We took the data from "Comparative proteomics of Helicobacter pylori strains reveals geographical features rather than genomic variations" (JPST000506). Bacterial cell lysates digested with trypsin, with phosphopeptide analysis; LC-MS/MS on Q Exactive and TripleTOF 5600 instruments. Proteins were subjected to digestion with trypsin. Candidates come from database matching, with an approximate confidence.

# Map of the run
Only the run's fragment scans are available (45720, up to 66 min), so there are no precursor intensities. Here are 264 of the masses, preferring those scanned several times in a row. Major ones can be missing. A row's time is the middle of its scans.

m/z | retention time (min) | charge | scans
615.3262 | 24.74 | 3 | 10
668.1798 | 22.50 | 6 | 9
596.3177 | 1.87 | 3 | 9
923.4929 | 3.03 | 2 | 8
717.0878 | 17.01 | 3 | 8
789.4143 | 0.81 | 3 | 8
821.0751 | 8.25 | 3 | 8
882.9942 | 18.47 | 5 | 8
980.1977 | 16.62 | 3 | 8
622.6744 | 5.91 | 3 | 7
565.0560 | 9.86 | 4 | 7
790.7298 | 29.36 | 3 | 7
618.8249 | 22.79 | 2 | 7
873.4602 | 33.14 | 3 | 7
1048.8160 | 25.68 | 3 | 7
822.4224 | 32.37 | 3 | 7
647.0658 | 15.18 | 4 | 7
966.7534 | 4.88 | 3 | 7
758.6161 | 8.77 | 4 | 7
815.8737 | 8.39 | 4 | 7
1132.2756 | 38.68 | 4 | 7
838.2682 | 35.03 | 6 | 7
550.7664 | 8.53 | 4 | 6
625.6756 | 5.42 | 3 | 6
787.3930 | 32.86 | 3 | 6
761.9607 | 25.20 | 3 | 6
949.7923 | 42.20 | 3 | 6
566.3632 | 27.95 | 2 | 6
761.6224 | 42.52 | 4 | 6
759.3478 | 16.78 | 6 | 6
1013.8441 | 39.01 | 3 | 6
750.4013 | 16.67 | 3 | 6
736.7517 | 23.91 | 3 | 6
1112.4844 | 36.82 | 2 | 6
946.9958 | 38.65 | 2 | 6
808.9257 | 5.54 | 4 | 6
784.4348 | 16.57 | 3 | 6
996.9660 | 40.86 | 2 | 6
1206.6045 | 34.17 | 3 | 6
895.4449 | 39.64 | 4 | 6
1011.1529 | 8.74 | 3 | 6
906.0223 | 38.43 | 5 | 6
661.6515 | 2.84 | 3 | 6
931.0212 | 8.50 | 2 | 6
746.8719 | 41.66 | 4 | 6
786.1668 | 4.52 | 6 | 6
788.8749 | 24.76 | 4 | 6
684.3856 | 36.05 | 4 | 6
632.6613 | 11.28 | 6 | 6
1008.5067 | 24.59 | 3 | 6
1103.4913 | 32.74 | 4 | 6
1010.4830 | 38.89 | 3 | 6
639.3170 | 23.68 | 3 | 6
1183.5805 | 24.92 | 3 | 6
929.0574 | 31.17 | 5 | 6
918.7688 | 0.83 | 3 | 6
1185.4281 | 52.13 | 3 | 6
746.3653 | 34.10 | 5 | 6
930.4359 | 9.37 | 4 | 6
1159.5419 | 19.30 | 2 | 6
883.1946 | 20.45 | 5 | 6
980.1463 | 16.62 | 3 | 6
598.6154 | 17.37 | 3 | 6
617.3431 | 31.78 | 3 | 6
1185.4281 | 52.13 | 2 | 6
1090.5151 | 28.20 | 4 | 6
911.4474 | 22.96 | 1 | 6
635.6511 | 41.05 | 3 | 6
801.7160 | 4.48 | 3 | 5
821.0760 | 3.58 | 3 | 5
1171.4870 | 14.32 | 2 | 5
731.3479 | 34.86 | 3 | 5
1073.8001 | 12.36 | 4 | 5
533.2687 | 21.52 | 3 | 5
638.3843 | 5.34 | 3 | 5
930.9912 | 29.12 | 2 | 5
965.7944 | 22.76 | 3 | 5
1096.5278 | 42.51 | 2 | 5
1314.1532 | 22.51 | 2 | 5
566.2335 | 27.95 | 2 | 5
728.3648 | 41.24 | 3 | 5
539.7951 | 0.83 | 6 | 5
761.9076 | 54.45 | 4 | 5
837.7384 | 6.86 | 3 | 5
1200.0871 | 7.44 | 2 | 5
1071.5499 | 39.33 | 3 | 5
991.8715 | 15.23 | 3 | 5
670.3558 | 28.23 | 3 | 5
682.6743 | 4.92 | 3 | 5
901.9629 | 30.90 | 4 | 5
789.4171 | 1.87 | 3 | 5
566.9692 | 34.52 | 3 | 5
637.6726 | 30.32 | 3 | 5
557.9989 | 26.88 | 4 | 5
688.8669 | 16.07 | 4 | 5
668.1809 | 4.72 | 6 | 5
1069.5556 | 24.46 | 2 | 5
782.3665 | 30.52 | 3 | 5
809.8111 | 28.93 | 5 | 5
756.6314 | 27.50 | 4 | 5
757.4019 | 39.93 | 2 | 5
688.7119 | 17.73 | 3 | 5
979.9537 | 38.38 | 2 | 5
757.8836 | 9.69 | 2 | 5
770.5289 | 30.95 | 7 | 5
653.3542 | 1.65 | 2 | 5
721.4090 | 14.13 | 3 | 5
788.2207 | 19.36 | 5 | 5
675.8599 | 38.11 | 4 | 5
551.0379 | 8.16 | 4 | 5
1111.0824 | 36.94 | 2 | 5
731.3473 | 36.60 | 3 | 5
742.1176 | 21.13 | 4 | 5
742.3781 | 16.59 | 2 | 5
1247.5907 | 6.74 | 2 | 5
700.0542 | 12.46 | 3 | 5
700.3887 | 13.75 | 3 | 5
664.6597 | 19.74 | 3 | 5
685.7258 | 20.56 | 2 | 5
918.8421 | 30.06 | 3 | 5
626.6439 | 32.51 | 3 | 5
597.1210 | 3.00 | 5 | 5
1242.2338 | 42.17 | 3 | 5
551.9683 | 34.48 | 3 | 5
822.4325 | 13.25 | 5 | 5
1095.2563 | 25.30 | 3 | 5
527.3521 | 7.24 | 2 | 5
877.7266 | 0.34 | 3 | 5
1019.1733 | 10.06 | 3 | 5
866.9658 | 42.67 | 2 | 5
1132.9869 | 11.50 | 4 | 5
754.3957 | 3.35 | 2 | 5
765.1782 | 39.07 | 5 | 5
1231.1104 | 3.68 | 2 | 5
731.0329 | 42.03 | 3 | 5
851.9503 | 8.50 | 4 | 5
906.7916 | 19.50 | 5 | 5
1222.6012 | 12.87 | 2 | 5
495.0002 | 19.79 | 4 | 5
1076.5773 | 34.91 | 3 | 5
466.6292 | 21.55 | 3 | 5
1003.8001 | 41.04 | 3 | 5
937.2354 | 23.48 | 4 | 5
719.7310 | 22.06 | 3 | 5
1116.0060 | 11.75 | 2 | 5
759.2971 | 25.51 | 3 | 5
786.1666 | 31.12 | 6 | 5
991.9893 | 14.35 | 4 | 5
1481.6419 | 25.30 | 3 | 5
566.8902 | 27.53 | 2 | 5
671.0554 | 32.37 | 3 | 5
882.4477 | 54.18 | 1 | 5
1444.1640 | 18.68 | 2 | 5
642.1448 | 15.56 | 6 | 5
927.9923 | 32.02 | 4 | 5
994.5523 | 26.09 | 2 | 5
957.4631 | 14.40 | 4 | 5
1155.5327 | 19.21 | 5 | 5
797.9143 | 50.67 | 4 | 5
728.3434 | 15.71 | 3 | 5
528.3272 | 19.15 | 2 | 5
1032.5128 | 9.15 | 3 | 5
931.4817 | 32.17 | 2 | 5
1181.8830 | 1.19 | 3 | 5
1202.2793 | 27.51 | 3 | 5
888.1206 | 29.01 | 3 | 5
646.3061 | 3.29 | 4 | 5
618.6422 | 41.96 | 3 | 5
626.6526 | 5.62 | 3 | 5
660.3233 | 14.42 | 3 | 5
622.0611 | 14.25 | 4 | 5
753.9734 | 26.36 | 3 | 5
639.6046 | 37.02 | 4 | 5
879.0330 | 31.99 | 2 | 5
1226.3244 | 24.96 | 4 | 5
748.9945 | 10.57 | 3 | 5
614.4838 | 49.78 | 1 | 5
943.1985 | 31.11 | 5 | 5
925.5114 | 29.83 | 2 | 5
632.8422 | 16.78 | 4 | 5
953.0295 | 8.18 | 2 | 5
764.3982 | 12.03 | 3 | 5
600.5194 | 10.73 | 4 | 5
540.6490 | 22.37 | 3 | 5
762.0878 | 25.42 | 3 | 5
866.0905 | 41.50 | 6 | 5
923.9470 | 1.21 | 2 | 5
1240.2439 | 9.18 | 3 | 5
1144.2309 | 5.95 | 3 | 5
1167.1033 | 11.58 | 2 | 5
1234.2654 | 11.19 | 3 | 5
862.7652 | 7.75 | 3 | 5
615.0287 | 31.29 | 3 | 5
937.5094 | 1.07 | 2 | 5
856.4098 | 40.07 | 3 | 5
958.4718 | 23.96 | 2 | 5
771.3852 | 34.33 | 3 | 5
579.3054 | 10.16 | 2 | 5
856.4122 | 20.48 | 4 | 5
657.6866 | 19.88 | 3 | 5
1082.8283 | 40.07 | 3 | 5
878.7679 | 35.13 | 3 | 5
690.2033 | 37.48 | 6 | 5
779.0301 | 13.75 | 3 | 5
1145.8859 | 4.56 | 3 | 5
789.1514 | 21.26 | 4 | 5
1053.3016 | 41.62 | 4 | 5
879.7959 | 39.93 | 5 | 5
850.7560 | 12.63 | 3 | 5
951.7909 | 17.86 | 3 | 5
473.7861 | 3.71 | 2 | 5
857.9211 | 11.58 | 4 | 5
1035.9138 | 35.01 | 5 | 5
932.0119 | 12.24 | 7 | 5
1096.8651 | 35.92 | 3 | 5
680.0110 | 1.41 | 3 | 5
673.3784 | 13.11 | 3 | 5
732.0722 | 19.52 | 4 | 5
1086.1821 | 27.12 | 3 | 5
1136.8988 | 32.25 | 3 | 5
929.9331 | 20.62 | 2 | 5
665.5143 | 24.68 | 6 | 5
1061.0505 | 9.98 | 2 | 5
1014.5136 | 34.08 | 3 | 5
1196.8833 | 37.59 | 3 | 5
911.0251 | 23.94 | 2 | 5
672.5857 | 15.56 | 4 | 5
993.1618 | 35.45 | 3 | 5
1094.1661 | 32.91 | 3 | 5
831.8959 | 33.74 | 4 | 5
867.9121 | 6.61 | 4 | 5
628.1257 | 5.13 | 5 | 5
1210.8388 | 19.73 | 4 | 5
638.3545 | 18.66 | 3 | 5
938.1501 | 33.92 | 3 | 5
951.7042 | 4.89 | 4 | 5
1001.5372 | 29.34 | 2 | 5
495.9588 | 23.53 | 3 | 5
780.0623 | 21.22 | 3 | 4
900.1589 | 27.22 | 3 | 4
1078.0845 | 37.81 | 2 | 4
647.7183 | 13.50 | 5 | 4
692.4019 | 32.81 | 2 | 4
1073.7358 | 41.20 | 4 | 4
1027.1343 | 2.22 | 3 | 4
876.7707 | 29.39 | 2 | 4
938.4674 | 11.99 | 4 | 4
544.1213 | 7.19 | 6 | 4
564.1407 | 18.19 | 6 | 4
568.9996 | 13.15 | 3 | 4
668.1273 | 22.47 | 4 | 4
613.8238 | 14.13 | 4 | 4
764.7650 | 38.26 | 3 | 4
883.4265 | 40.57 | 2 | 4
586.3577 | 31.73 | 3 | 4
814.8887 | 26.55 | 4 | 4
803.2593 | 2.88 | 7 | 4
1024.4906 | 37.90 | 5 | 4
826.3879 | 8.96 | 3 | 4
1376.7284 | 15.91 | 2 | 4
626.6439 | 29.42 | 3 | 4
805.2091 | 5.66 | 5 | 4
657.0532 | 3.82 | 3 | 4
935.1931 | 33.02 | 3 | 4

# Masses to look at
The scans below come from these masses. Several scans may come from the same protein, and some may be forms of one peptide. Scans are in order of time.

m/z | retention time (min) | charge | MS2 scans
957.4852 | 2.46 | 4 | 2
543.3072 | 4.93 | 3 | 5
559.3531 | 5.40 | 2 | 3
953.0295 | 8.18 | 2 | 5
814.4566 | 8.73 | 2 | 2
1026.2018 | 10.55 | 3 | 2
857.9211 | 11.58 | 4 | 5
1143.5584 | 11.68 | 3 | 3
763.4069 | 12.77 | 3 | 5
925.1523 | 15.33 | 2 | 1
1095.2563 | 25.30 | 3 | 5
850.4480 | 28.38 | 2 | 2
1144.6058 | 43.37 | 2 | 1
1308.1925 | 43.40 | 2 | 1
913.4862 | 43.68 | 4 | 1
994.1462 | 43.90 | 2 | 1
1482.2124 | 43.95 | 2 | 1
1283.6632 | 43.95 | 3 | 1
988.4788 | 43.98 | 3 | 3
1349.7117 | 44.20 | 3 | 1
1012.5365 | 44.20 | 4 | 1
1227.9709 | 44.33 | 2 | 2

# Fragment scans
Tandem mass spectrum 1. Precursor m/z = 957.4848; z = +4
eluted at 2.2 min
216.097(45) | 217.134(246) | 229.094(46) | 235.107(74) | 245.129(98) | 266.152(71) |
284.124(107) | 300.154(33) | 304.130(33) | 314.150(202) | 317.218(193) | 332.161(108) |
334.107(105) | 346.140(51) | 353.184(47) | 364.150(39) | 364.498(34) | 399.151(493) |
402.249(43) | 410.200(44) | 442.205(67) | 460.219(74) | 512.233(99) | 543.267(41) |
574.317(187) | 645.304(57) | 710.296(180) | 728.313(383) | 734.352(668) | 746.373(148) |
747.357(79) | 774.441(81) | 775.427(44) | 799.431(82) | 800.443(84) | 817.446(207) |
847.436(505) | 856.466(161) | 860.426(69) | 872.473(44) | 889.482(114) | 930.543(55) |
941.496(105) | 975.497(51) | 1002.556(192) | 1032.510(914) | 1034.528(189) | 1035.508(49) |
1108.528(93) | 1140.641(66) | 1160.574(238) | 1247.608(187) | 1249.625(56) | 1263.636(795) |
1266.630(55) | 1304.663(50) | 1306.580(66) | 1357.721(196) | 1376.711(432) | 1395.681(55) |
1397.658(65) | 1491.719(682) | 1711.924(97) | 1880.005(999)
Candidates:
1. RFNEQVGKLPSVSFSVISMDLPFSQGQIC[Carbamidomethyl]GAEGIK with an M+1 precursor: 0.85
Fragment ions: 317.218 y3 +GIK | 574.317 y6 +GAE | 734.352 y7 +C[Carbamidomethyl] | 847.436 y8 +I | 975.497 y9 +Q | 1032.510 y10 +G | 1160.574 y11 +Q | 1247.608 y12 +S | 1491.719 y14 +PF | 746.373 y14 2+ | 860.426 y16 2+ +DL | 941.496 b8-H2O | 300.154 internal-EGI | 314.150 internal-PFS-H2O | 332.161 internal-PFS | 334.107 internal-SMD | 460.219 internal-PFSQ | 645.304 internal-PFSQGQ

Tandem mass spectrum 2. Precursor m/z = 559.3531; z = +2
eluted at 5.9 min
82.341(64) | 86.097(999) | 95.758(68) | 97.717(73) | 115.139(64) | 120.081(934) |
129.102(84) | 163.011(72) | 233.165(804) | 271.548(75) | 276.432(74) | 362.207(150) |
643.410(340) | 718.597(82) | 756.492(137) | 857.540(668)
Candidates:
1. IFTLLELLR: 0.90
From: DNA gyrase subunit A (gyrA, A0A6S6PK28)
Fragment ions: 643.410 y5 | 756.492 y6 +L | 857.540 y7 +T | 362.207 b3 +IFT | 233.165 a2 | 86.097 Imm-L/I | 120.081 Imm-F

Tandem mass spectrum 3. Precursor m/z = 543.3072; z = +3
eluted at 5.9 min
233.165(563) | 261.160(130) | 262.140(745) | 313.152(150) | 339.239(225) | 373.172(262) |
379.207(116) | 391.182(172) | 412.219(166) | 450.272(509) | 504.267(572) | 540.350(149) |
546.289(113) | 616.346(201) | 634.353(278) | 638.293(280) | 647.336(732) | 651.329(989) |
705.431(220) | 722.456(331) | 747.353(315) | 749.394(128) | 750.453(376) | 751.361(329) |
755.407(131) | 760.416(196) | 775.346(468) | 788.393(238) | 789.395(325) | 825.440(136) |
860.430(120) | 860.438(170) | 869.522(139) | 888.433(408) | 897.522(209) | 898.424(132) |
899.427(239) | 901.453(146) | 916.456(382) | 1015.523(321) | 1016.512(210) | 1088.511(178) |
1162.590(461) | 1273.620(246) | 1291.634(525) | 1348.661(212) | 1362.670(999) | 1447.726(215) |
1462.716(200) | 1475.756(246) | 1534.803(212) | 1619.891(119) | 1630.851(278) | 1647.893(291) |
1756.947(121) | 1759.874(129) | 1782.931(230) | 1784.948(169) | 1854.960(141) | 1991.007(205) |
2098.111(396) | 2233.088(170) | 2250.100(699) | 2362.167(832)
Candidates:
1. AGILVWDLITEVNGK: 0.90
From: a variant or close relative of HtrA (htrA, A0A5P6A791)
Fragment ions: 546.289 y5 | 647.336 y6 +T | 760.416 y7 +I | 755.407 b7

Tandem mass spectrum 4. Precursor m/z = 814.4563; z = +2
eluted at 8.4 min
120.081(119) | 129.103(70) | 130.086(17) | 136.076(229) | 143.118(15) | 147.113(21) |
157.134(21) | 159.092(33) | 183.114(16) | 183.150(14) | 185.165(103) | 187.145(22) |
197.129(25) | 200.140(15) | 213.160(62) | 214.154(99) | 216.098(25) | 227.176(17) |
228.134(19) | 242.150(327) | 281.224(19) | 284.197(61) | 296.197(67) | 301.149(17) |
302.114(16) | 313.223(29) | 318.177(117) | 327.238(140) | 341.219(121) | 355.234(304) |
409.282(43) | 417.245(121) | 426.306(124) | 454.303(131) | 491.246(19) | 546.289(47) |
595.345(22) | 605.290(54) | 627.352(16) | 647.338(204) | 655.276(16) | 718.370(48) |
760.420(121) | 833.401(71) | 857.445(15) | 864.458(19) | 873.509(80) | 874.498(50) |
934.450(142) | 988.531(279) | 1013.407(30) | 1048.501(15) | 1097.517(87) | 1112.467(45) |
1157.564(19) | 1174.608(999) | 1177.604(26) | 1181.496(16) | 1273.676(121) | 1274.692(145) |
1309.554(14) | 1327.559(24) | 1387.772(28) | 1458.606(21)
Same neutral mass as scan 3, at another charge, but 2 min later. Shared peaks include that scan's y5, y6 and y7.
Candidates:
1. AGILVWDLITEVNGK: 0.99
From: a variant or close relative of HtrA (htrA, A0A5P6A791)
Fragment ions: 147.113 y1 +K | 318.177 y3 +NG | 417.245 y4 +V | 546.289 y5 +E | 647.338 y6 +T | 760.420 y7 +I | 873.509 y8 +L | 988.531 y9 +D | 1174.608 y10 +W | 1273.676 y11 +V | 242.150 b3 +AGI | 355.234 b4 +L | 454.303 b5 +V | 129.103 y1-H2O | 130.086 y1-NH3 | 301.149 y3-NH3 | 214.154 a3 | 327.238 a4 | 426.306 a5 | 185.165 internal-LV-CO | 213.160 internal-LV | 227.176 internal-IL | 284.197 internal-GIL | 302.114 internal-WD | 159.092 Imm-W

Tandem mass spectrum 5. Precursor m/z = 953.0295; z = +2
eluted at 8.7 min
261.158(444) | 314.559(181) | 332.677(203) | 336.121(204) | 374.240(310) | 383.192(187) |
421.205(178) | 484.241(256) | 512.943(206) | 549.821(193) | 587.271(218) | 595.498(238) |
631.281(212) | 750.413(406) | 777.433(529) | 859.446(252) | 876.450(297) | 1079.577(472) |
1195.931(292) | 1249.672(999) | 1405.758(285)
Candidates: unknown

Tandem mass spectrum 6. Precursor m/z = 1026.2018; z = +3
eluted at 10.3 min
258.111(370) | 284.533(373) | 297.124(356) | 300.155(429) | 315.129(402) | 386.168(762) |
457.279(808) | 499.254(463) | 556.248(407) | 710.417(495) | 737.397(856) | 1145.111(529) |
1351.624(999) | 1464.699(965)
Candidates:
1. ADIAGAYQIINQQLLLNEFSHLTYANR: 0.60
From: Phosphatidylglycerol lysyltransferase C-terminal domain-containing protein (BB406_03765, A0AAE5NYR1), if the peptide is right
Fragment ions: 737.397 y6 | 1351.624 y11 | 1464.699 y12 +L | 300.155 b3 +ADI | 499.254 b6 +AGA

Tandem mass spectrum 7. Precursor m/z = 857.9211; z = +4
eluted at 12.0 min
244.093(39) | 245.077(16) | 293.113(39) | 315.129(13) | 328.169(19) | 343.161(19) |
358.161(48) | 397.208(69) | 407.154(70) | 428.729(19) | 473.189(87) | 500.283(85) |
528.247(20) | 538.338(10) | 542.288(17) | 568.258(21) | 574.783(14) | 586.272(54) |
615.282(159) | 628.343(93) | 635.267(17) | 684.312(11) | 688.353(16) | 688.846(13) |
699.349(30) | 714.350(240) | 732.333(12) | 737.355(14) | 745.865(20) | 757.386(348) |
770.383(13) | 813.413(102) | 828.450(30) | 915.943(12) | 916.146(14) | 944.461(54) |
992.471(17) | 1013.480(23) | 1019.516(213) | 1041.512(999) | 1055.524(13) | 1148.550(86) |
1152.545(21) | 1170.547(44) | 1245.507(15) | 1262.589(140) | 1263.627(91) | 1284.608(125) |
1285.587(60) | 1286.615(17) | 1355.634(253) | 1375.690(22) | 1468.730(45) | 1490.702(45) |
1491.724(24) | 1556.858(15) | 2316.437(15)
Candidates:
1. RTEIQEVYENIDIEDLIANEPMVVSMSYK: 0.99
From: DNA gyrase subunit A (gyrA, A0A6S6PK28)
Fragment ions: 397.208 y3 +SYK | 528.247 y4 +M | 615.282 y5 +S | 714.350 y6 +V | 813.413 y7 +V | 944.461 y8 +M | 1041.512 y9 +P | 1170.547 y10 +E | 1284.608 y11 +N | 1355.634 y12 +A | 1468.730 y13 +I | 500.283 b4 | 628.343 b5 +Q | 757.386 b6 +E | 428.729 b7 2+ +V | 1019.516 b8 +Y | 1148.550 b9 +E | 574.783 b9 2+ | 1262.589 b10 +N | 1375.690 b11 +I | 688.353 b11 2+ | 1490.702 b12 +D | 745.865 b12 2+ | 1152.545 y10-H2O | 737.355 b12-NH3 2+ | 244.093 internal-EN | 245.077 internal-ED | 293.113 internal-YE | 315.129 internal-ANE | 328.169 internal-PMV | 343.161 internal-NID | 358.161 internal-DIE | 407.154 internal-YEN | 473.189 internal-DIED

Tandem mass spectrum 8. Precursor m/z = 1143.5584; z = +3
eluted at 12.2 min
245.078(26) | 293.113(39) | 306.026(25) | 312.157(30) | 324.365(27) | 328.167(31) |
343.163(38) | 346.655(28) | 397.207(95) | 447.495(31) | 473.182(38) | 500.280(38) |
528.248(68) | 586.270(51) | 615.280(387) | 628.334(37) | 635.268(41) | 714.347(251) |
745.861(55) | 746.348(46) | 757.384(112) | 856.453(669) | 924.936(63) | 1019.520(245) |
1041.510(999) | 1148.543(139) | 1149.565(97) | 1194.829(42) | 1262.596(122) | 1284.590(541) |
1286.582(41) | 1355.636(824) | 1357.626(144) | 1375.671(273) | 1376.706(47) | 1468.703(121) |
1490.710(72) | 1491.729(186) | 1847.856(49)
Same neutral mass as scan 7, at another charge and at about the same time. Recurring here: that scan's y3, y4, y5, y6, y9, y11, y12 and y13.
Candidates:
1. RTEIQEVYENIDIEDLIANEPMVVSMSYK: 0.99
From: DNA gyrase subunit A (gyrA, A0A6S6PK28)
Fragment ions: 397.207 y3 +SYK | 528.248 y4 +M | 615.280 y5 +S | 714.347 y6 +V | 1041.510 y9 +PMV | 1284.590 y11 +NE | 1355.636 y12 +A | 1468.703 y13 +I | 500.280 b4 | 628.334 b5 +Q | 757.384 b6 +E | 856.453 b7 +V | 1019.520 b8 +Y | 1148.543 b9 +E | 1262.596 b10 +N | 1375.671 b11 +I | 1490.710 b12 +D | 745.861 b12 2+ | 1847.856 b15 +IED | 245.078 internal-ED | 293.113 internal-YE | 328.167 internal-PMV

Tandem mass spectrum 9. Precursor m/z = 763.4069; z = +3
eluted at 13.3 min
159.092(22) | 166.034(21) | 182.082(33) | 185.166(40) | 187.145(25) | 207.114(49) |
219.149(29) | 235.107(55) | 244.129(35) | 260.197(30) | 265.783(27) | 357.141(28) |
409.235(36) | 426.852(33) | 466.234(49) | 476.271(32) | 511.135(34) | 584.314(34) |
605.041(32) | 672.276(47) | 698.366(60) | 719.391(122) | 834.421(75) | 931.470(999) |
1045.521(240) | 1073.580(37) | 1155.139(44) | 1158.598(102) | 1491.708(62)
Candidates:
1. GIEGEVLVSFVINPDGSVTDIK: 0.90
From: Energy transducer TonB (F7218_03460, A0A7K1NZZ1)
Fragment ions: 260.197 y2 +IK | 476.271 y4 +TD | 719.391 y7 +GSV | 834.421 y8 +D | 931.470 y9 +P | 466.234 y9 2+ | 1045.521 y10 +N | 1158.598 y11 +I | 698.366 b7 | 207.114 internal-SF-CO | 235.107 internal-SF | 244.129 internal-GSV | 357.141 internal-PDGS

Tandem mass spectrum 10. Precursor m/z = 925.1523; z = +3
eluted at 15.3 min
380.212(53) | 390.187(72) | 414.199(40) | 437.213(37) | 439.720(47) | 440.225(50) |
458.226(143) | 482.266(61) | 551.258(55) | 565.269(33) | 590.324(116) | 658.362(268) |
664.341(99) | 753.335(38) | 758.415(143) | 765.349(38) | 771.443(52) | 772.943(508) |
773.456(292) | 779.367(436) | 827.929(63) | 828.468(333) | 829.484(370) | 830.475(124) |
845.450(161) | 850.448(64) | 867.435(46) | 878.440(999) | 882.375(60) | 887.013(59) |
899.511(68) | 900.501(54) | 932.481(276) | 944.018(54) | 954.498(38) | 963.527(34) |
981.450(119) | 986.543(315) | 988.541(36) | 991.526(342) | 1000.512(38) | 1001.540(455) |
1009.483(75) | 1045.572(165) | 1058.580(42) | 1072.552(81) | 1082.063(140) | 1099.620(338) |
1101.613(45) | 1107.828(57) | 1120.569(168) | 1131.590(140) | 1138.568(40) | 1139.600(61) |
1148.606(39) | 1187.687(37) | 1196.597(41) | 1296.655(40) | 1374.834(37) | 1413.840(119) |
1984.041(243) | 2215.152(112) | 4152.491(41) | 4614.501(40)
Candidates:
1. ALERGINITLDEEAKELIAEAGFDR: 0.90
From: Chaperone protein ClpB (clpB, P71404)
Fragment ions: 437.213 y3 +FDR | 565.269 y5 +AG | 765.349 y7 +AE | 878.440 y8 +I | 439.720 y8 2+ | 991.526 y9 +L | 1120.569 y10 +E | 590.324 b11-NH3 2+ | 1131.590 b21-H2O 2+ | 458.226 internal-EEAK | 440.225 y8 2+ iso1

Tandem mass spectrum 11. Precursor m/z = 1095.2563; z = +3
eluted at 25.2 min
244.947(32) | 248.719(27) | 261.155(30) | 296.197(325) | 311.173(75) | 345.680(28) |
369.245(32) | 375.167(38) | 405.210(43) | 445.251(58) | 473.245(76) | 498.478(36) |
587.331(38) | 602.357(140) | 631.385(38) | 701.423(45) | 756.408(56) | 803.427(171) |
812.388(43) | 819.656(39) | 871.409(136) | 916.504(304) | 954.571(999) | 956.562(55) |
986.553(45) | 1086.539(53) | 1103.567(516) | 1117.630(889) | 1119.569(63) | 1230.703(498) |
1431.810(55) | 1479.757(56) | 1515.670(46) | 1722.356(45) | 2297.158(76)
Candidates:
1. VTIMPN[Deamidated]VVIGEGVEIGENSLIYPGVVIADGVK with an M+1 precursor: 0.55
From: UDP-3-O-acylglucosamine N-acyltransferase (lpxD, A0A1V3AQ08), if the peptide is right
Fragment ions: 602.357 y6 | 701.423 y7 +V | 954.571 y10 +PGV | 1117.630 y11 +Y | 1230.703 y12 +I | 445.251 b4 | 756.408 b7 +PN[Deamidated]V | 296.197 b3-H2O

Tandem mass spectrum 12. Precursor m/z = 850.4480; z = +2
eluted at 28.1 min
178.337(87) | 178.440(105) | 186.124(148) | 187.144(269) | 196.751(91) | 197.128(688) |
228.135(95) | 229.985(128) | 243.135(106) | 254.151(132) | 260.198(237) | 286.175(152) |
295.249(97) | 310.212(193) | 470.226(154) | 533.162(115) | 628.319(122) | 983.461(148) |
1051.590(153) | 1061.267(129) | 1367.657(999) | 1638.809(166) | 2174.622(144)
Candidates: no peptide assigned

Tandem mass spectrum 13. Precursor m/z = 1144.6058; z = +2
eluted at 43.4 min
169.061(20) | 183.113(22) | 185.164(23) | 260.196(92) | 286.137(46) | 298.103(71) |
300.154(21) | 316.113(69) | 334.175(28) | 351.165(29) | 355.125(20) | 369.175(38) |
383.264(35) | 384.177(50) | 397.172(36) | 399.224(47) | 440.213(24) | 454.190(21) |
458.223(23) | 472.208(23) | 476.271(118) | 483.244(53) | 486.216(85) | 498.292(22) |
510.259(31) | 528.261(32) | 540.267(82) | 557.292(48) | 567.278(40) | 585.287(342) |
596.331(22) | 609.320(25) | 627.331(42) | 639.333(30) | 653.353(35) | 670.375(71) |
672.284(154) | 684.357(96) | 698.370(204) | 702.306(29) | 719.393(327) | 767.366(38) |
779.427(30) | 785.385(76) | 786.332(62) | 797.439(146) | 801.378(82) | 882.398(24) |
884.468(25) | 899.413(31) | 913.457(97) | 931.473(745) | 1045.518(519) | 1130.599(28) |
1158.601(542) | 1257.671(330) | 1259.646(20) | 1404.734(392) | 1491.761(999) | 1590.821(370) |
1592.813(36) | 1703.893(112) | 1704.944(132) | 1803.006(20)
The same neutral mass as scan 9, at another charge, but 30 min later. The peaks in common include that scan's b7, y2, y4, y7, y9, y10 and y11.
Candidates:
1. GIEGEVLVSFVINPDGSVTDIK: 0.99
From: Energy transducer TonB (F7218_03460, A0A7K1NZZ1)
Fragment ions: 260.196 y2 +IK | 476.271 y4 +TD | 719.393 y7 +GSV | 931.473 y9 +PD | 1045.518 y10 +N | 1158.601 y11 +I | 1257.671 y12 +V | 1404.734 y13 +F | 1491.761 y14 +S | 1590.821 y15 +V | 1703.893 y16 +L | 1803.006 y17 +V | 300.154 b3 +GIE | 486.216 b5 +GE | 585.287 b6 +V | 698.370 b7 +L | 797.439 b8 +V | 884.468 b9 +S | 1130.599 b11 +FV | 913.457 y9-H2O | 567.278 b6-H2O | 779.427 b8-H2O | 458.223 a5 | 557.292 a6 | 670.375 a7 | 286.137 internal-GEV | 298.103 internal-EGE-H2O | 316.113 internal-EGE | 334.175 internal-VSF | 399.224 internal-GEVL | 440.213 internal-INPD

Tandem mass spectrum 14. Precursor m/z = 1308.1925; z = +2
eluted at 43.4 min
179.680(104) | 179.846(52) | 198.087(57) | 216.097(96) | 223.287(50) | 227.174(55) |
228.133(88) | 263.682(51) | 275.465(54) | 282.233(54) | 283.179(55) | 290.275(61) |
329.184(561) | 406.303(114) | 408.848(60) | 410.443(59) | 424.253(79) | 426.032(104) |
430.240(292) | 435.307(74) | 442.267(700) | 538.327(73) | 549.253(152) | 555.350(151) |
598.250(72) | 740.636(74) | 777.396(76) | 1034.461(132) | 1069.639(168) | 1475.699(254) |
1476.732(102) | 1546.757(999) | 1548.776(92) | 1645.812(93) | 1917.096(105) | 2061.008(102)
Candidates:
1. NTILILTSNVASGALLEENLSEADK: 0.90
From: a variant or close relative of Chaperone protein ClpB (clpB, P71404)
Fragment ions: 549.253 y5 | 1034.461 y9 | 1475.699 y14 | 1546.757 y15 +A | 1645.812 y16 +V | 2061.008 y20 | 216.097 b2 +NT | 329.184 b3 +I | 442.267 b4 +L | 555.350 b5 +I | 1069.639 b10 | 198.087 b2-H2O | 424.253 b4-H2O | 538.327 b5-NH3 | 227.174 internal-IL | 228.133 internal-NL

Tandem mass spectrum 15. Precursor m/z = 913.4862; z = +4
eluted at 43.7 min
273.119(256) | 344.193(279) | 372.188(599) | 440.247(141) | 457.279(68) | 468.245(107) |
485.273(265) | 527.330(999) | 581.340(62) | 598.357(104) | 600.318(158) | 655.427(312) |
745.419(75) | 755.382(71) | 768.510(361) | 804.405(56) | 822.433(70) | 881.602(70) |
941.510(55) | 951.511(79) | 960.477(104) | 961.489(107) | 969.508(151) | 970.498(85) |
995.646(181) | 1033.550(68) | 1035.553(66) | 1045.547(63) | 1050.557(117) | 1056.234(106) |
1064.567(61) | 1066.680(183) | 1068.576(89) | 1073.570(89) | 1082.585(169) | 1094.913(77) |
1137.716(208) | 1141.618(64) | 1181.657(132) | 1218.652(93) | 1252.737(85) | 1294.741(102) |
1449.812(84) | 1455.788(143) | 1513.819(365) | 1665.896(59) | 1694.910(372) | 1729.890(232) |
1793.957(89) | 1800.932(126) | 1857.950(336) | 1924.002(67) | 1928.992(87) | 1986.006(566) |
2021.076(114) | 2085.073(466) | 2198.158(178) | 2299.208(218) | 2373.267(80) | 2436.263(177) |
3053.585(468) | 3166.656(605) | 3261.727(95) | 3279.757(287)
Candidates:
1. SANVILFIDEIHTIVGAGASEGGM[Oxidation]DAANILKPALAR: 0.99
From: Chaperone protein ClpB (clpB, P71404)
Fragment ions: 527.330 y5 | 655.427 y6 +K | 768.510 y7 +L | 881.602 y8 +I | 995.646 y9 +N | 1066.680 y10 +A | 1137.716 y11 +A | 1252.737 y12 +D | 1513.819 y15 +GGM[Oxidation] | 1729.890 y17 +SE | 1800.932 y18 +A | 1857.950 y19 +G | 1928.992 y20 +A | 1986.006 y21 +G | 2085.073 y22 +V | 2198.158 y23 +I | 2299.208 y24 +T | 2436.263 y25 +H | 1218.652 y25 2+ | 969.508 y29 3+ | 3053.585 y30 +F | 3166.656 y31 +L | 1056.234 y31 3+ | 3279.757 y32 +I | 273.119 b3 +SAN | 372.188 b4 +V | 485.273 b5 +I | 598.357 b6 +L | 745.419 b7 +F | 1793.957 b17 | 1449.812 y15-CH4SO | 1665.896 y17-CH4SO | 2021.076 y22-CH4SO | 3261.727 y32-H2O | 468.245 b5-NH3 | 344.193 a4 | 457.279 a5

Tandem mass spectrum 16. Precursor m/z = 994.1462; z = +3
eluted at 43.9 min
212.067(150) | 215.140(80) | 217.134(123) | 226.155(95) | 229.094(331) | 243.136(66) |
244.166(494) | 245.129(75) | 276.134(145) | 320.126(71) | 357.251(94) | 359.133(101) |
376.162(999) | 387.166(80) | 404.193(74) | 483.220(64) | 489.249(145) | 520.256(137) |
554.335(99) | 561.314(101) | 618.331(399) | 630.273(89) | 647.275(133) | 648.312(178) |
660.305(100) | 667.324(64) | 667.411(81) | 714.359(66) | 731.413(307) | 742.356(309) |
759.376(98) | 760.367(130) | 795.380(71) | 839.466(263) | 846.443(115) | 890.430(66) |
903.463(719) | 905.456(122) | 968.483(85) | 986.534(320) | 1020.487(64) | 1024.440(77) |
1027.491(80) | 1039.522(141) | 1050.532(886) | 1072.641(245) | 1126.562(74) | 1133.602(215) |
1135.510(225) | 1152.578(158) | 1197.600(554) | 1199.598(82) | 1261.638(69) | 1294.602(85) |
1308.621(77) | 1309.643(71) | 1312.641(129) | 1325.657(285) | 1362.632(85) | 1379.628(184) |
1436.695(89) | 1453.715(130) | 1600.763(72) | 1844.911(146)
Candidates:
1. NNFIGGGVFNDPFFQQFFGDLGGM[Oxidation]IPK with an M+1 precursor: 0.99
From: HtrA (htrA, A0A5P6A791)
Fragment ions: 244.166 y2 +PK | 357.251 y3 +I | 561.314 y5 +GM[Oxidation] | 618.331 y6 +G | 731.413 y7 +L | 846.443 y8 +D | 903.463 y9 +G | 1050.532 y10 +F | 1197.600 y11 +F | 1325.657 y12 +Q | 1453.715 y13 +Q | 1844.911 y16 +PFF | 229.094 b2 +NN | 376.162 b3 +F | 489.249 b4 +I | 660.305 b7 +GGG | 759.376 b8 +V | 1020.487 b10 +FN | 1135.510 b11 +D | 1379.628 b13 +PF | 226.155 y2-H2O | 554.335 y6-CH4SO | 667.411 y7-CH4SO | 839.466 y9-CH4SO | 986.534 y10-CH4SO | 1133.602 y11-CH4SO | 1308.621 y12-NH3 | 1436.695 y13-NH3 | 212.067 b2-NH3 | 359.133 b3-NH3 | 742.356 b8-NH3 | 217.134 internal-PF-CO | 245.129 internal-PF | 276.134 internal-FQ | 320.126 internal-FGD | 404.193 internal-FQQ | 520.256 internal-PFFQ | 648.312 internal-PFFQQ | 795.380 internal-PFFQQF

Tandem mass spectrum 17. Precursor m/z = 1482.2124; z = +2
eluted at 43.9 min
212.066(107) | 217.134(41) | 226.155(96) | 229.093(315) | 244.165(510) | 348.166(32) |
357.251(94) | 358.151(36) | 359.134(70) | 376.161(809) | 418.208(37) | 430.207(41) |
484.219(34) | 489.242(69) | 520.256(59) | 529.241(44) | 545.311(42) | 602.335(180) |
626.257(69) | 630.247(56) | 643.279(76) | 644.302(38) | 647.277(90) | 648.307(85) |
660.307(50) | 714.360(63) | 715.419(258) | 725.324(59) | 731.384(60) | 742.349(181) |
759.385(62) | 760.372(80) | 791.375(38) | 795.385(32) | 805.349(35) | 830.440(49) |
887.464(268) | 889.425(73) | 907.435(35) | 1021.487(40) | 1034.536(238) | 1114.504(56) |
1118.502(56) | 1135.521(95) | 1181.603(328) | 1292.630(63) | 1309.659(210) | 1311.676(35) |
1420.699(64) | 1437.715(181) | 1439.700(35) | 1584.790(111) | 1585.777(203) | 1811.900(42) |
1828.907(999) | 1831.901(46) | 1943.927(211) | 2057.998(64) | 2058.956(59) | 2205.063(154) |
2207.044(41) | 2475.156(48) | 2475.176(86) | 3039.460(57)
Candidates:
1. NNFIGGGVFNDPFFQQFFGDLGGMIPK: 0.99
From: HtrA (htrA, A0A5P6A791)
Fragment ions: 244.165 y2 +PK | 357.251 y3 +I | 545.311 y5 +GM | 602.335 y6 +G | 715.419 y7 +L | 830.440 y8 +D | 887.464 y9 +G | 1034.536 y10 +F | 1181.603 y11 +F | 1309.659 y12 +Q | 1437.715 y13 +Q | 1584.790 y14 +F | 1828.907 y16 +PF | 1943.927 y17 +D | 2057.998 y18 +N | 2205.063 y19 +F | 2475.176 y23 | 229.093 b2 +NN | 376.161 b3 +F | 489.242 b4 +I | 660.307 b7 +GGG | 759.385 b8 +V | 1135.521 b11 +FND | 226.155 y2-H2O | 1292.630 y12-NH3 | 1420.699 y13-NH3 | 1811.900 y16-NH3 | 212.066 b2-NH3 | 358.151 b3-H2O | 359.134 b3-NH3 | 529.241 b5-NH3 | 643.279 b7-NH3 | 742.349 b8-NH3 | 889.425 b9-NH3 | 1118.502 b11-NH3 | 2058.956 b18-H2O | 348.166 a3 | 731.384 a8 | 418.208 internal-GVFN | 520.256 internal-PFFQ | 795.385 internal-PFFQQF

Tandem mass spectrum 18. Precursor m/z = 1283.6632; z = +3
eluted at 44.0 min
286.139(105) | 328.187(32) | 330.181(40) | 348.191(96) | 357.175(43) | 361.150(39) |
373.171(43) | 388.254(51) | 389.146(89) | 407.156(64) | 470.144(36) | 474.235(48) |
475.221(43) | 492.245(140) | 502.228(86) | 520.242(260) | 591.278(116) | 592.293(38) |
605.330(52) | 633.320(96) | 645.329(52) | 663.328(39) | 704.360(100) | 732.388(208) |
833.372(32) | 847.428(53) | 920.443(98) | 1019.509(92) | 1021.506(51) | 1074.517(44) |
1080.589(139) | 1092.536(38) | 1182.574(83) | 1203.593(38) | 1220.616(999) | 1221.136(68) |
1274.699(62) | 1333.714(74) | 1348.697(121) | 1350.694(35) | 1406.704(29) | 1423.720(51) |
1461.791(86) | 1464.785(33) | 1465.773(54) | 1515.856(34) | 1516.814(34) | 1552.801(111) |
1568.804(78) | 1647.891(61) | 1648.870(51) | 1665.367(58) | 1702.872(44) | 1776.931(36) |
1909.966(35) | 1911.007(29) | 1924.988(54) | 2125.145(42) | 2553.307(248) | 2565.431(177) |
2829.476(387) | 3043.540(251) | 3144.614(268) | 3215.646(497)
Candidates:
1. GDSFIATDVYLLANM[Oxidation]NLFESVLKPYLDTK[Carbamidomethyl]ELQK: 0.10
2. GDSFIATDVYLLANM[Oxidation]NLFESVLK[Carbamidomethyl]PYLDTKELQK: 0.10
3. GDSFIATDVYLLANM[Oxidation]NLFESVLKPYLD[Carbamidomethyl]TKELQK: 0.10
4. GDSFIATDVYLLANM[Oxidation]NLFESVLKPYLDTKE[Carbamidomethyl]LQK: 0.05
From: a variant or close relative of Chaperone protein ClpB (clpB, P71404), if the peptide is right
Fragment ions for the leading candidate: 388.254 y3 +LQK | 1665.367 y28 2+ | 407.156 b4 | 520.242 b5 +I | 591.278 b6 +A | 1182.574 b11 | 1515.856 y12-NH3 | 389.146 b4-H2O | 502.228 b5-H2O | 1348.697 b13-H2O | 492.245 a5 | 1924.988 p 2+

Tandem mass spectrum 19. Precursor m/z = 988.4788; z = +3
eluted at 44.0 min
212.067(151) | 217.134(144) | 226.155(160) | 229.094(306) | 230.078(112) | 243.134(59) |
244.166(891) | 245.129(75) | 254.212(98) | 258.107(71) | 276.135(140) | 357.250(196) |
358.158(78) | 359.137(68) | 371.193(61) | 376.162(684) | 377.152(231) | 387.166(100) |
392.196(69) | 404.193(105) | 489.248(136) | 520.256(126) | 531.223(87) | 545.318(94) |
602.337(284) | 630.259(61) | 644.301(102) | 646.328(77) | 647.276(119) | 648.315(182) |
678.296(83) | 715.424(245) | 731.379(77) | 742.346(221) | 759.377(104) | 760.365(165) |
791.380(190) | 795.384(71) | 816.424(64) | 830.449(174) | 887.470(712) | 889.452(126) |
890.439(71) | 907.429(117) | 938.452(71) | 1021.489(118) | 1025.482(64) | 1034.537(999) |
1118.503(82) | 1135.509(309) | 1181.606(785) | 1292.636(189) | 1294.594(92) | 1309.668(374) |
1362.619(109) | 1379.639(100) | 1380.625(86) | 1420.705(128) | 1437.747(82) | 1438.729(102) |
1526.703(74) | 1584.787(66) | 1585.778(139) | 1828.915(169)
The same neutral mass as scan 17, in a different charge state and at about the same time. Recurring here: scan 17's y7, y8, y9, y10, y11, y12, y14 and y16.
Candidates:
1. NNFIGGGVFNDPFFQQFFGDLGGMIPK: 0.99
From: HtrA (htrA, A0A5P6A791)
Fragment ions: 244.166 y2 +PK | 357.250 y3 +I | 545.318 y5 +GM | 602.337 y6 +G | 715.424 y7 +L | 830.449 y8 +D | 887.470 y9 +G | 1034.537 y10 +F | 1181.606 y11 +F | 1309.668 y12 +Q | 1584.787 y14 +FQ | 1828.915 y16 +PF | 229.094 b2 +NN | 376.162 b3 +F | 489.248 b4 +I | 759.377 b8 | 1135.509 b11 +FND | 1379.639 b13 +PF | 1526.703 b14 +F | 226.155 y2-H2O | 1292.636 y12-NH3 | 646.328 y12-H2O 2+ | 1420.705 y13-NH3 | 212.067 b2-NH3 | 358.158 b3-H2O | 359.137 b3-NH3 | 742.346 b8-NH3 | 1118.503 b11-NH3 | 1362.619 b13-NH3 | 217.134 internal-PF-CO | 230.078 internal-ND | 245.129 internal-PF | 276.135 internal-FQ | 392.196 internal-PFF | 404.193 internal-FQQ | 520.256 internal-PFFQ | 648.315 internal-PFFQQ | 795.384 internal-PFFQQF

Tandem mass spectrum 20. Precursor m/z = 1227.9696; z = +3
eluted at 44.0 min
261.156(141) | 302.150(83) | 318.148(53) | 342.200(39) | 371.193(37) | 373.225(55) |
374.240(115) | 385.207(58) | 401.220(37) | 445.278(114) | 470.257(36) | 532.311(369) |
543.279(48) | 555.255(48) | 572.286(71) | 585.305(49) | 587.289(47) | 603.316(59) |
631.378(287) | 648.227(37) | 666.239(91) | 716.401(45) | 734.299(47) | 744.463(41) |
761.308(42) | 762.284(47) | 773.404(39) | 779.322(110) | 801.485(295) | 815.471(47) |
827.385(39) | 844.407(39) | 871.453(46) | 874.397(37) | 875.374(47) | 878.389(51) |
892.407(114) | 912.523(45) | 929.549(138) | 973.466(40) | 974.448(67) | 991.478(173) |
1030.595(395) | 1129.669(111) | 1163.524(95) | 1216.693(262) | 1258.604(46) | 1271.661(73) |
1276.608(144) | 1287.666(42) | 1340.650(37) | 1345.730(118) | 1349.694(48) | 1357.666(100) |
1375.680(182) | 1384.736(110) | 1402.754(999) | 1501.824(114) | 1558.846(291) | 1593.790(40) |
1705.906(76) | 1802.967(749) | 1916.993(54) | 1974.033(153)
Candidates:
1. FSDSNDILVGDLVFAIGNPFGVGESVTQGIVSALNK with an M+2 precursor: 0.99
From: a variant or close relative of HtrA (htrA, A0A5P6A791)
Fragment ions: 261.156 y2 +NK | 374.240 y3 +L | 445.278 y4 +A | 532.311 y5 +S | 631.378 y6 +V | 744.463 y7 +I | 801.485 y8 +G | 929.549 y9 +Q | 1030.595 y10 +T | 1129.669 y11 +V | 1216.693 y12 +S | 1345.730 y13 +E | 1402.754 y14 +G | 1501.824 y15 +V | 1558.846 y16 +G | 1705.906 y17 +F | 1802.967 y18 +P | 1974.033 y20 +GN | 666.239 b6 | 779.322 b7 +I | 892.407 b8 +L | 991.478 b9 +V | 1163.524 b11 +GD | 1276.608 b12 +L | 1375.680 b13 +V | 1593.790 b15 +FA | 912.523 y9-NH3 | 1384.736 y14-H2O | 648.227 b6-H2O | 761.308 b7-H2O | 874.397 b8-H2O | 875.374 b8-NH3 | 973.466 b9-H2O | 974.448 b9-NH3 | 1258.604 b12-H2O | 1357.666 b13-H2O | 302.150 internal-PFG | 385.207 internal-LVGD | 401.220 internal-PFGV

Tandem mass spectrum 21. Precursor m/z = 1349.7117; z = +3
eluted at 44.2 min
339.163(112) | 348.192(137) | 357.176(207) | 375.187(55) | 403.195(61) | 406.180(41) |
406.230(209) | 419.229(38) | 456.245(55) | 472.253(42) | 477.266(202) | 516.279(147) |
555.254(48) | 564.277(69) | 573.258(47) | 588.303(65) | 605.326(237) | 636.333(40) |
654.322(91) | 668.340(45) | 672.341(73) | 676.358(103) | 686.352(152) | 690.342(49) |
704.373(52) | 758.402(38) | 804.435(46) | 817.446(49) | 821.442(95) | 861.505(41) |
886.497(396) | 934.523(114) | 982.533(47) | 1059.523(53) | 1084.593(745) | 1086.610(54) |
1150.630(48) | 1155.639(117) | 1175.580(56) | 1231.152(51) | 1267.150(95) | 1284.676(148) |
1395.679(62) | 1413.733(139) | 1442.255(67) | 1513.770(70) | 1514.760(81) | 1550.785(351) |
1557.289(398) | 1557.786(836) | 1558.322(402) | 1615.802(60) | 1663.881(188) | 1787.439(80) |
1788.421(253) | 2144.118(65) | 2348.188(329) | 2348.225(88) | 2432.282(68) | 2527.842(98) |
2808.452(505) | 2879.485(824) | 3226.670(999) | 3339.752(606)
Candidates:
1. VSTSVSFLISFALYAIGFGYFLLHEEAPTPLAQAGTTK: 0.99
From: Energy transducer TonB (F7218_03460, A0A7K1NZZ1)
Fragment ions: 406.230 y4 | 477.266 y5 +A | 605.326 y6 +Q | 676.358 y7 +A | 886.497 y9 +PL | 1084.593 y11 +PT | 1155.639 y12 +A | 1284.676 y13 +E | 1413.733 y14 +E | 1550.785 y15 +H | 1663.881 y16 +L | 2144.118 y20 | 2348.188 y22 +GF | 1231.152 y23 2+ +I | 2808.452 y26 +LYA | 2879.485 y27 +A | 1513.770 y28 2+ +F | 1557.289 y29 2+ +S | 3226.670 y30 +I | 3339.752 y31 +L | 1787.439 y33 2+ +SF | 375.187 b4 | 821.442 b8 | 934.523 b9 +I | 588.303 y6-NH3 | 357.176 b4-H2O | 456.245 b5-H2O | 690.342 b7-H2O | 1150.630 b11-H2O | 348.192 internal-SFL | 419.229 internal-ISFA | 1557.786 y29 2+ iso1

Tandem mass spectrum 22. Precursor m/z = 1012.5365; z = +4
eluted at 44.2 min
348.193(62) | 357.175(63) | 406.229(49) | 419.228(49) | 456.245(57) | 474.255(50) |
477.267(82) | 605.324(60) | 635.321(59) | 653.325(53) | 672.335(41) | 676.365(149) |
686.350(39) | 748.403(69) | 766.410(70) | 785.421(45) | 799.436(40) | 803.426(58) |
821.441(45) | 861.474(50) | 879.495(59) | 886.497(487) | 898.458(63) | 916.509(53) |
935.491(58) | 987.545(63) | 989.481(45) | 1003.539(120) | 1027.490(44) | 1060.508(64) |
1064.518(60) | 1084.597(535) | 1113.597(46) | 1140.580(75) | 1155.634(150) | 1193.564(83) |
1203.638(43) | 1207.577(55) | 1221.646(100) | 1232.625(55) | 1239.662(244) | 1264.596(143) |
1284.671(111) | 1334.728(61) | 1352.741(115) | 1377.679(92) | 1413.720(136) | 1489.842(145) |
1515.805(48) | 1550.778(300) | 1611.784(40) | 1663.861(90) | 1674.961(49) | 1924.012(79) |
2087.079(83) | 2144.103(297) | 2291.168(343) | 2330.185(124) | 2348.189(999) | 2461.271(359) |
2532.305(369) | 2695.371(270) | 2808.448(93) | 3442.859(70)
The same neutral mass as scan 21, in a different charge state and at about the same time. The peaks in common include that scan's y12, y13, y14, y15, y16, y20, y22 and y26.
Candidates:
1. VSTSVSFLISFALYAIGFGYFLLHEEAPTPLAQAGTTK: 0.99
From: Energy transducer TonB (F7218_03460, A0A7K1NZZ1)
Fragment ions: 406.229 y4 | 477.267 y5 +A | 605.324 y6 +Q | 676.365 y7 +A | 886.497 y9 +PL | 987.545 y10 +T | 1084.597 y11 +P | 1155.634 y12 +A | 1284.671 y13 +E | 1413.720 y14 +E | 1550.778 y15 +H | 1663.861 y16 +L | 1924.012 y18 +FL | 2087.079 y19 +Y | 2144.103 y20 +G | 2291.168 y21 +F | 2348.189 y22 +G | 2461.271 y23 +I | 2532.305 y24 +A | 2695.371 y25 +Y | 2808.448 y26 +L | 474.255 b5 | 821.441 b8 +SFL | 1239.662 b12 | 1352.741 b13 +L | 1515.805 b14 +Y | 2330.185 y22-H2O | 357.175 b4-H2O | 456.245 b5-H2O | 803.426 b8-H2O | 916.509 b9-H2O | 1003.539 b10-H2O | 1221.646 b12-H2O | 1334.728 b13-H2O | 348.193 internal-SFL | 419.228 internal-ISFA

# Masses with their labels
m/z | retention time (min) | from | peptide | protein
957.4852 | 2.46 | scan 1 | RFNEQVGKLPSVSFSVISMDLPFSQGQIC[Carbamidomethyl]GAEGIK with an M+1 precursor | -
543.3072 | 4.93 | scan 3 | AGILVWDLITEVNGK | a variant or close relative of htrA
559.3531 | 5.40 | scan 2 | IFTLLELLR | gyrA
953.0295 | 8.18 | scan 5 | not assigned | -
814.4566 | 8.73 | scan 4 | AGILVWDLITEVNGK | a variant or close relative of htrA
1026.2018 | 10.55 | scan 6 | ADIAGAYQIINQQLLLNEFSHLTYANR (uncertain) | Phosphatidylglycerol lysyltransferase C-terminal domain-containing protein (A0AAE5NYR1), if the peptide is right
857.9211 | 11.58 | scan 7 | RTEIQEVYENIDIEDLIANEPMVVSMSYK | gyrA
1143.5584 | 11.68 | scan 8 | RTEIQEVYENIDIEDLIANEPMVVSMSYK | gyrA
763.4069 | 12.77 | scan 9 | GIEGEVLVSFVINPDGSVTDIK | Energy transducer TonB (A0A7K1NZZ1)
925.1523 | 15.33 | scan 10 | ALERGINITLDEEAKELIAEAGFDR | clpB
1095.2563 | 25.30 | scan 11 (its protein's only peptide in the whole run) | VTIMPN[Deamidated]VVIGEGVEIGENSLIYPGVVIADGVK with an M+1 precursor (uncertain) | lpxD, if the peptide is right (rests on one peptide)
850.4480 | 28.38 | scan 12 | not assigned | -
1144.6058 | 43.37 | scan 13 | GIEGEVLVSFVINPDGSVTDIK | Energy transducer TonB (A0A7K1NZZ1)
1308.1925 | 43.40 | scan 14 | NTILILTSNVASGALLEENLSEADK | a variant or close relative of clpB
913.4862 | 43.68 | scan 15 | SANVILFIDEIHTIVGAGASEGGM[Oxidation]DAANILKPALAR | clpB
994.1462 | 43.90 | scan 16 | NNFIGGGVFNDPFFQQFFGDLGGM[Oxidation]IPK with an M+1 precursor | htrA
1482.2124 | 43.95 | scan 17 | NNFIGGGVFNDPFFQQFFGDLGGMIPK | htrA
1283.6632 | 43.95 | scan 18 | GDSFIATDVYLLANM[Oxidation]NLFESVLKPYLDTK[Carbamidomethyl]ELQK (only a guess) | a variant or close relative of clpB, if the peptide is right
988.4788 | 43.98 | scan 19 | NNFIGGGVFNDPFFQQFFGDLGGMIPK | htrA
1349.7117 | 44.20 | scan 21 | VSTSVSFLISFALYAIGFGYFLLHEEAPTPLAQAGTTK | Energy transducer TonB (A0A7K1NZZ1)
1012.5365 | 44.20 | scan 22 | VSTSVSFLISFALYAIGFGYFLLHEEAPTPLAQAGTTK | Energy transducer TonB (A0A7K1NZZ1)
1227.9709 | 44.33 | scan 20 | FSDSNDILVGDLVFAIGNPFGVGESVTQGIVSALNK with an M+2 precursor | a variant or close relative of htrA

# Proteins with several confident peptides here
- Scans 2, 7 and 8: 2 peptides of DNA gyrase subunit A (gyrA, A0A6S6PK28). These scans cover residues 346-354 and 486-514 of its 827 residues.
- Scans 3, 4, 16, 17, 19 and 20: 3 peptides of HtrA (htrA, A0A5P6A791) or of its close relatives.
- Scans 9, 13, 21 and 22: 2 peptides of Energy transducer TonB (F7218_03460, A0A7K1NZZ1). These scans cover residues 13-50 and 215-236 of its 281 residues.
- Scans 10, 14 and 15: 3 peptides of Chaperone protein ClpB (clpB, P71404) or of its close relatives. Scan 18 may belong here too.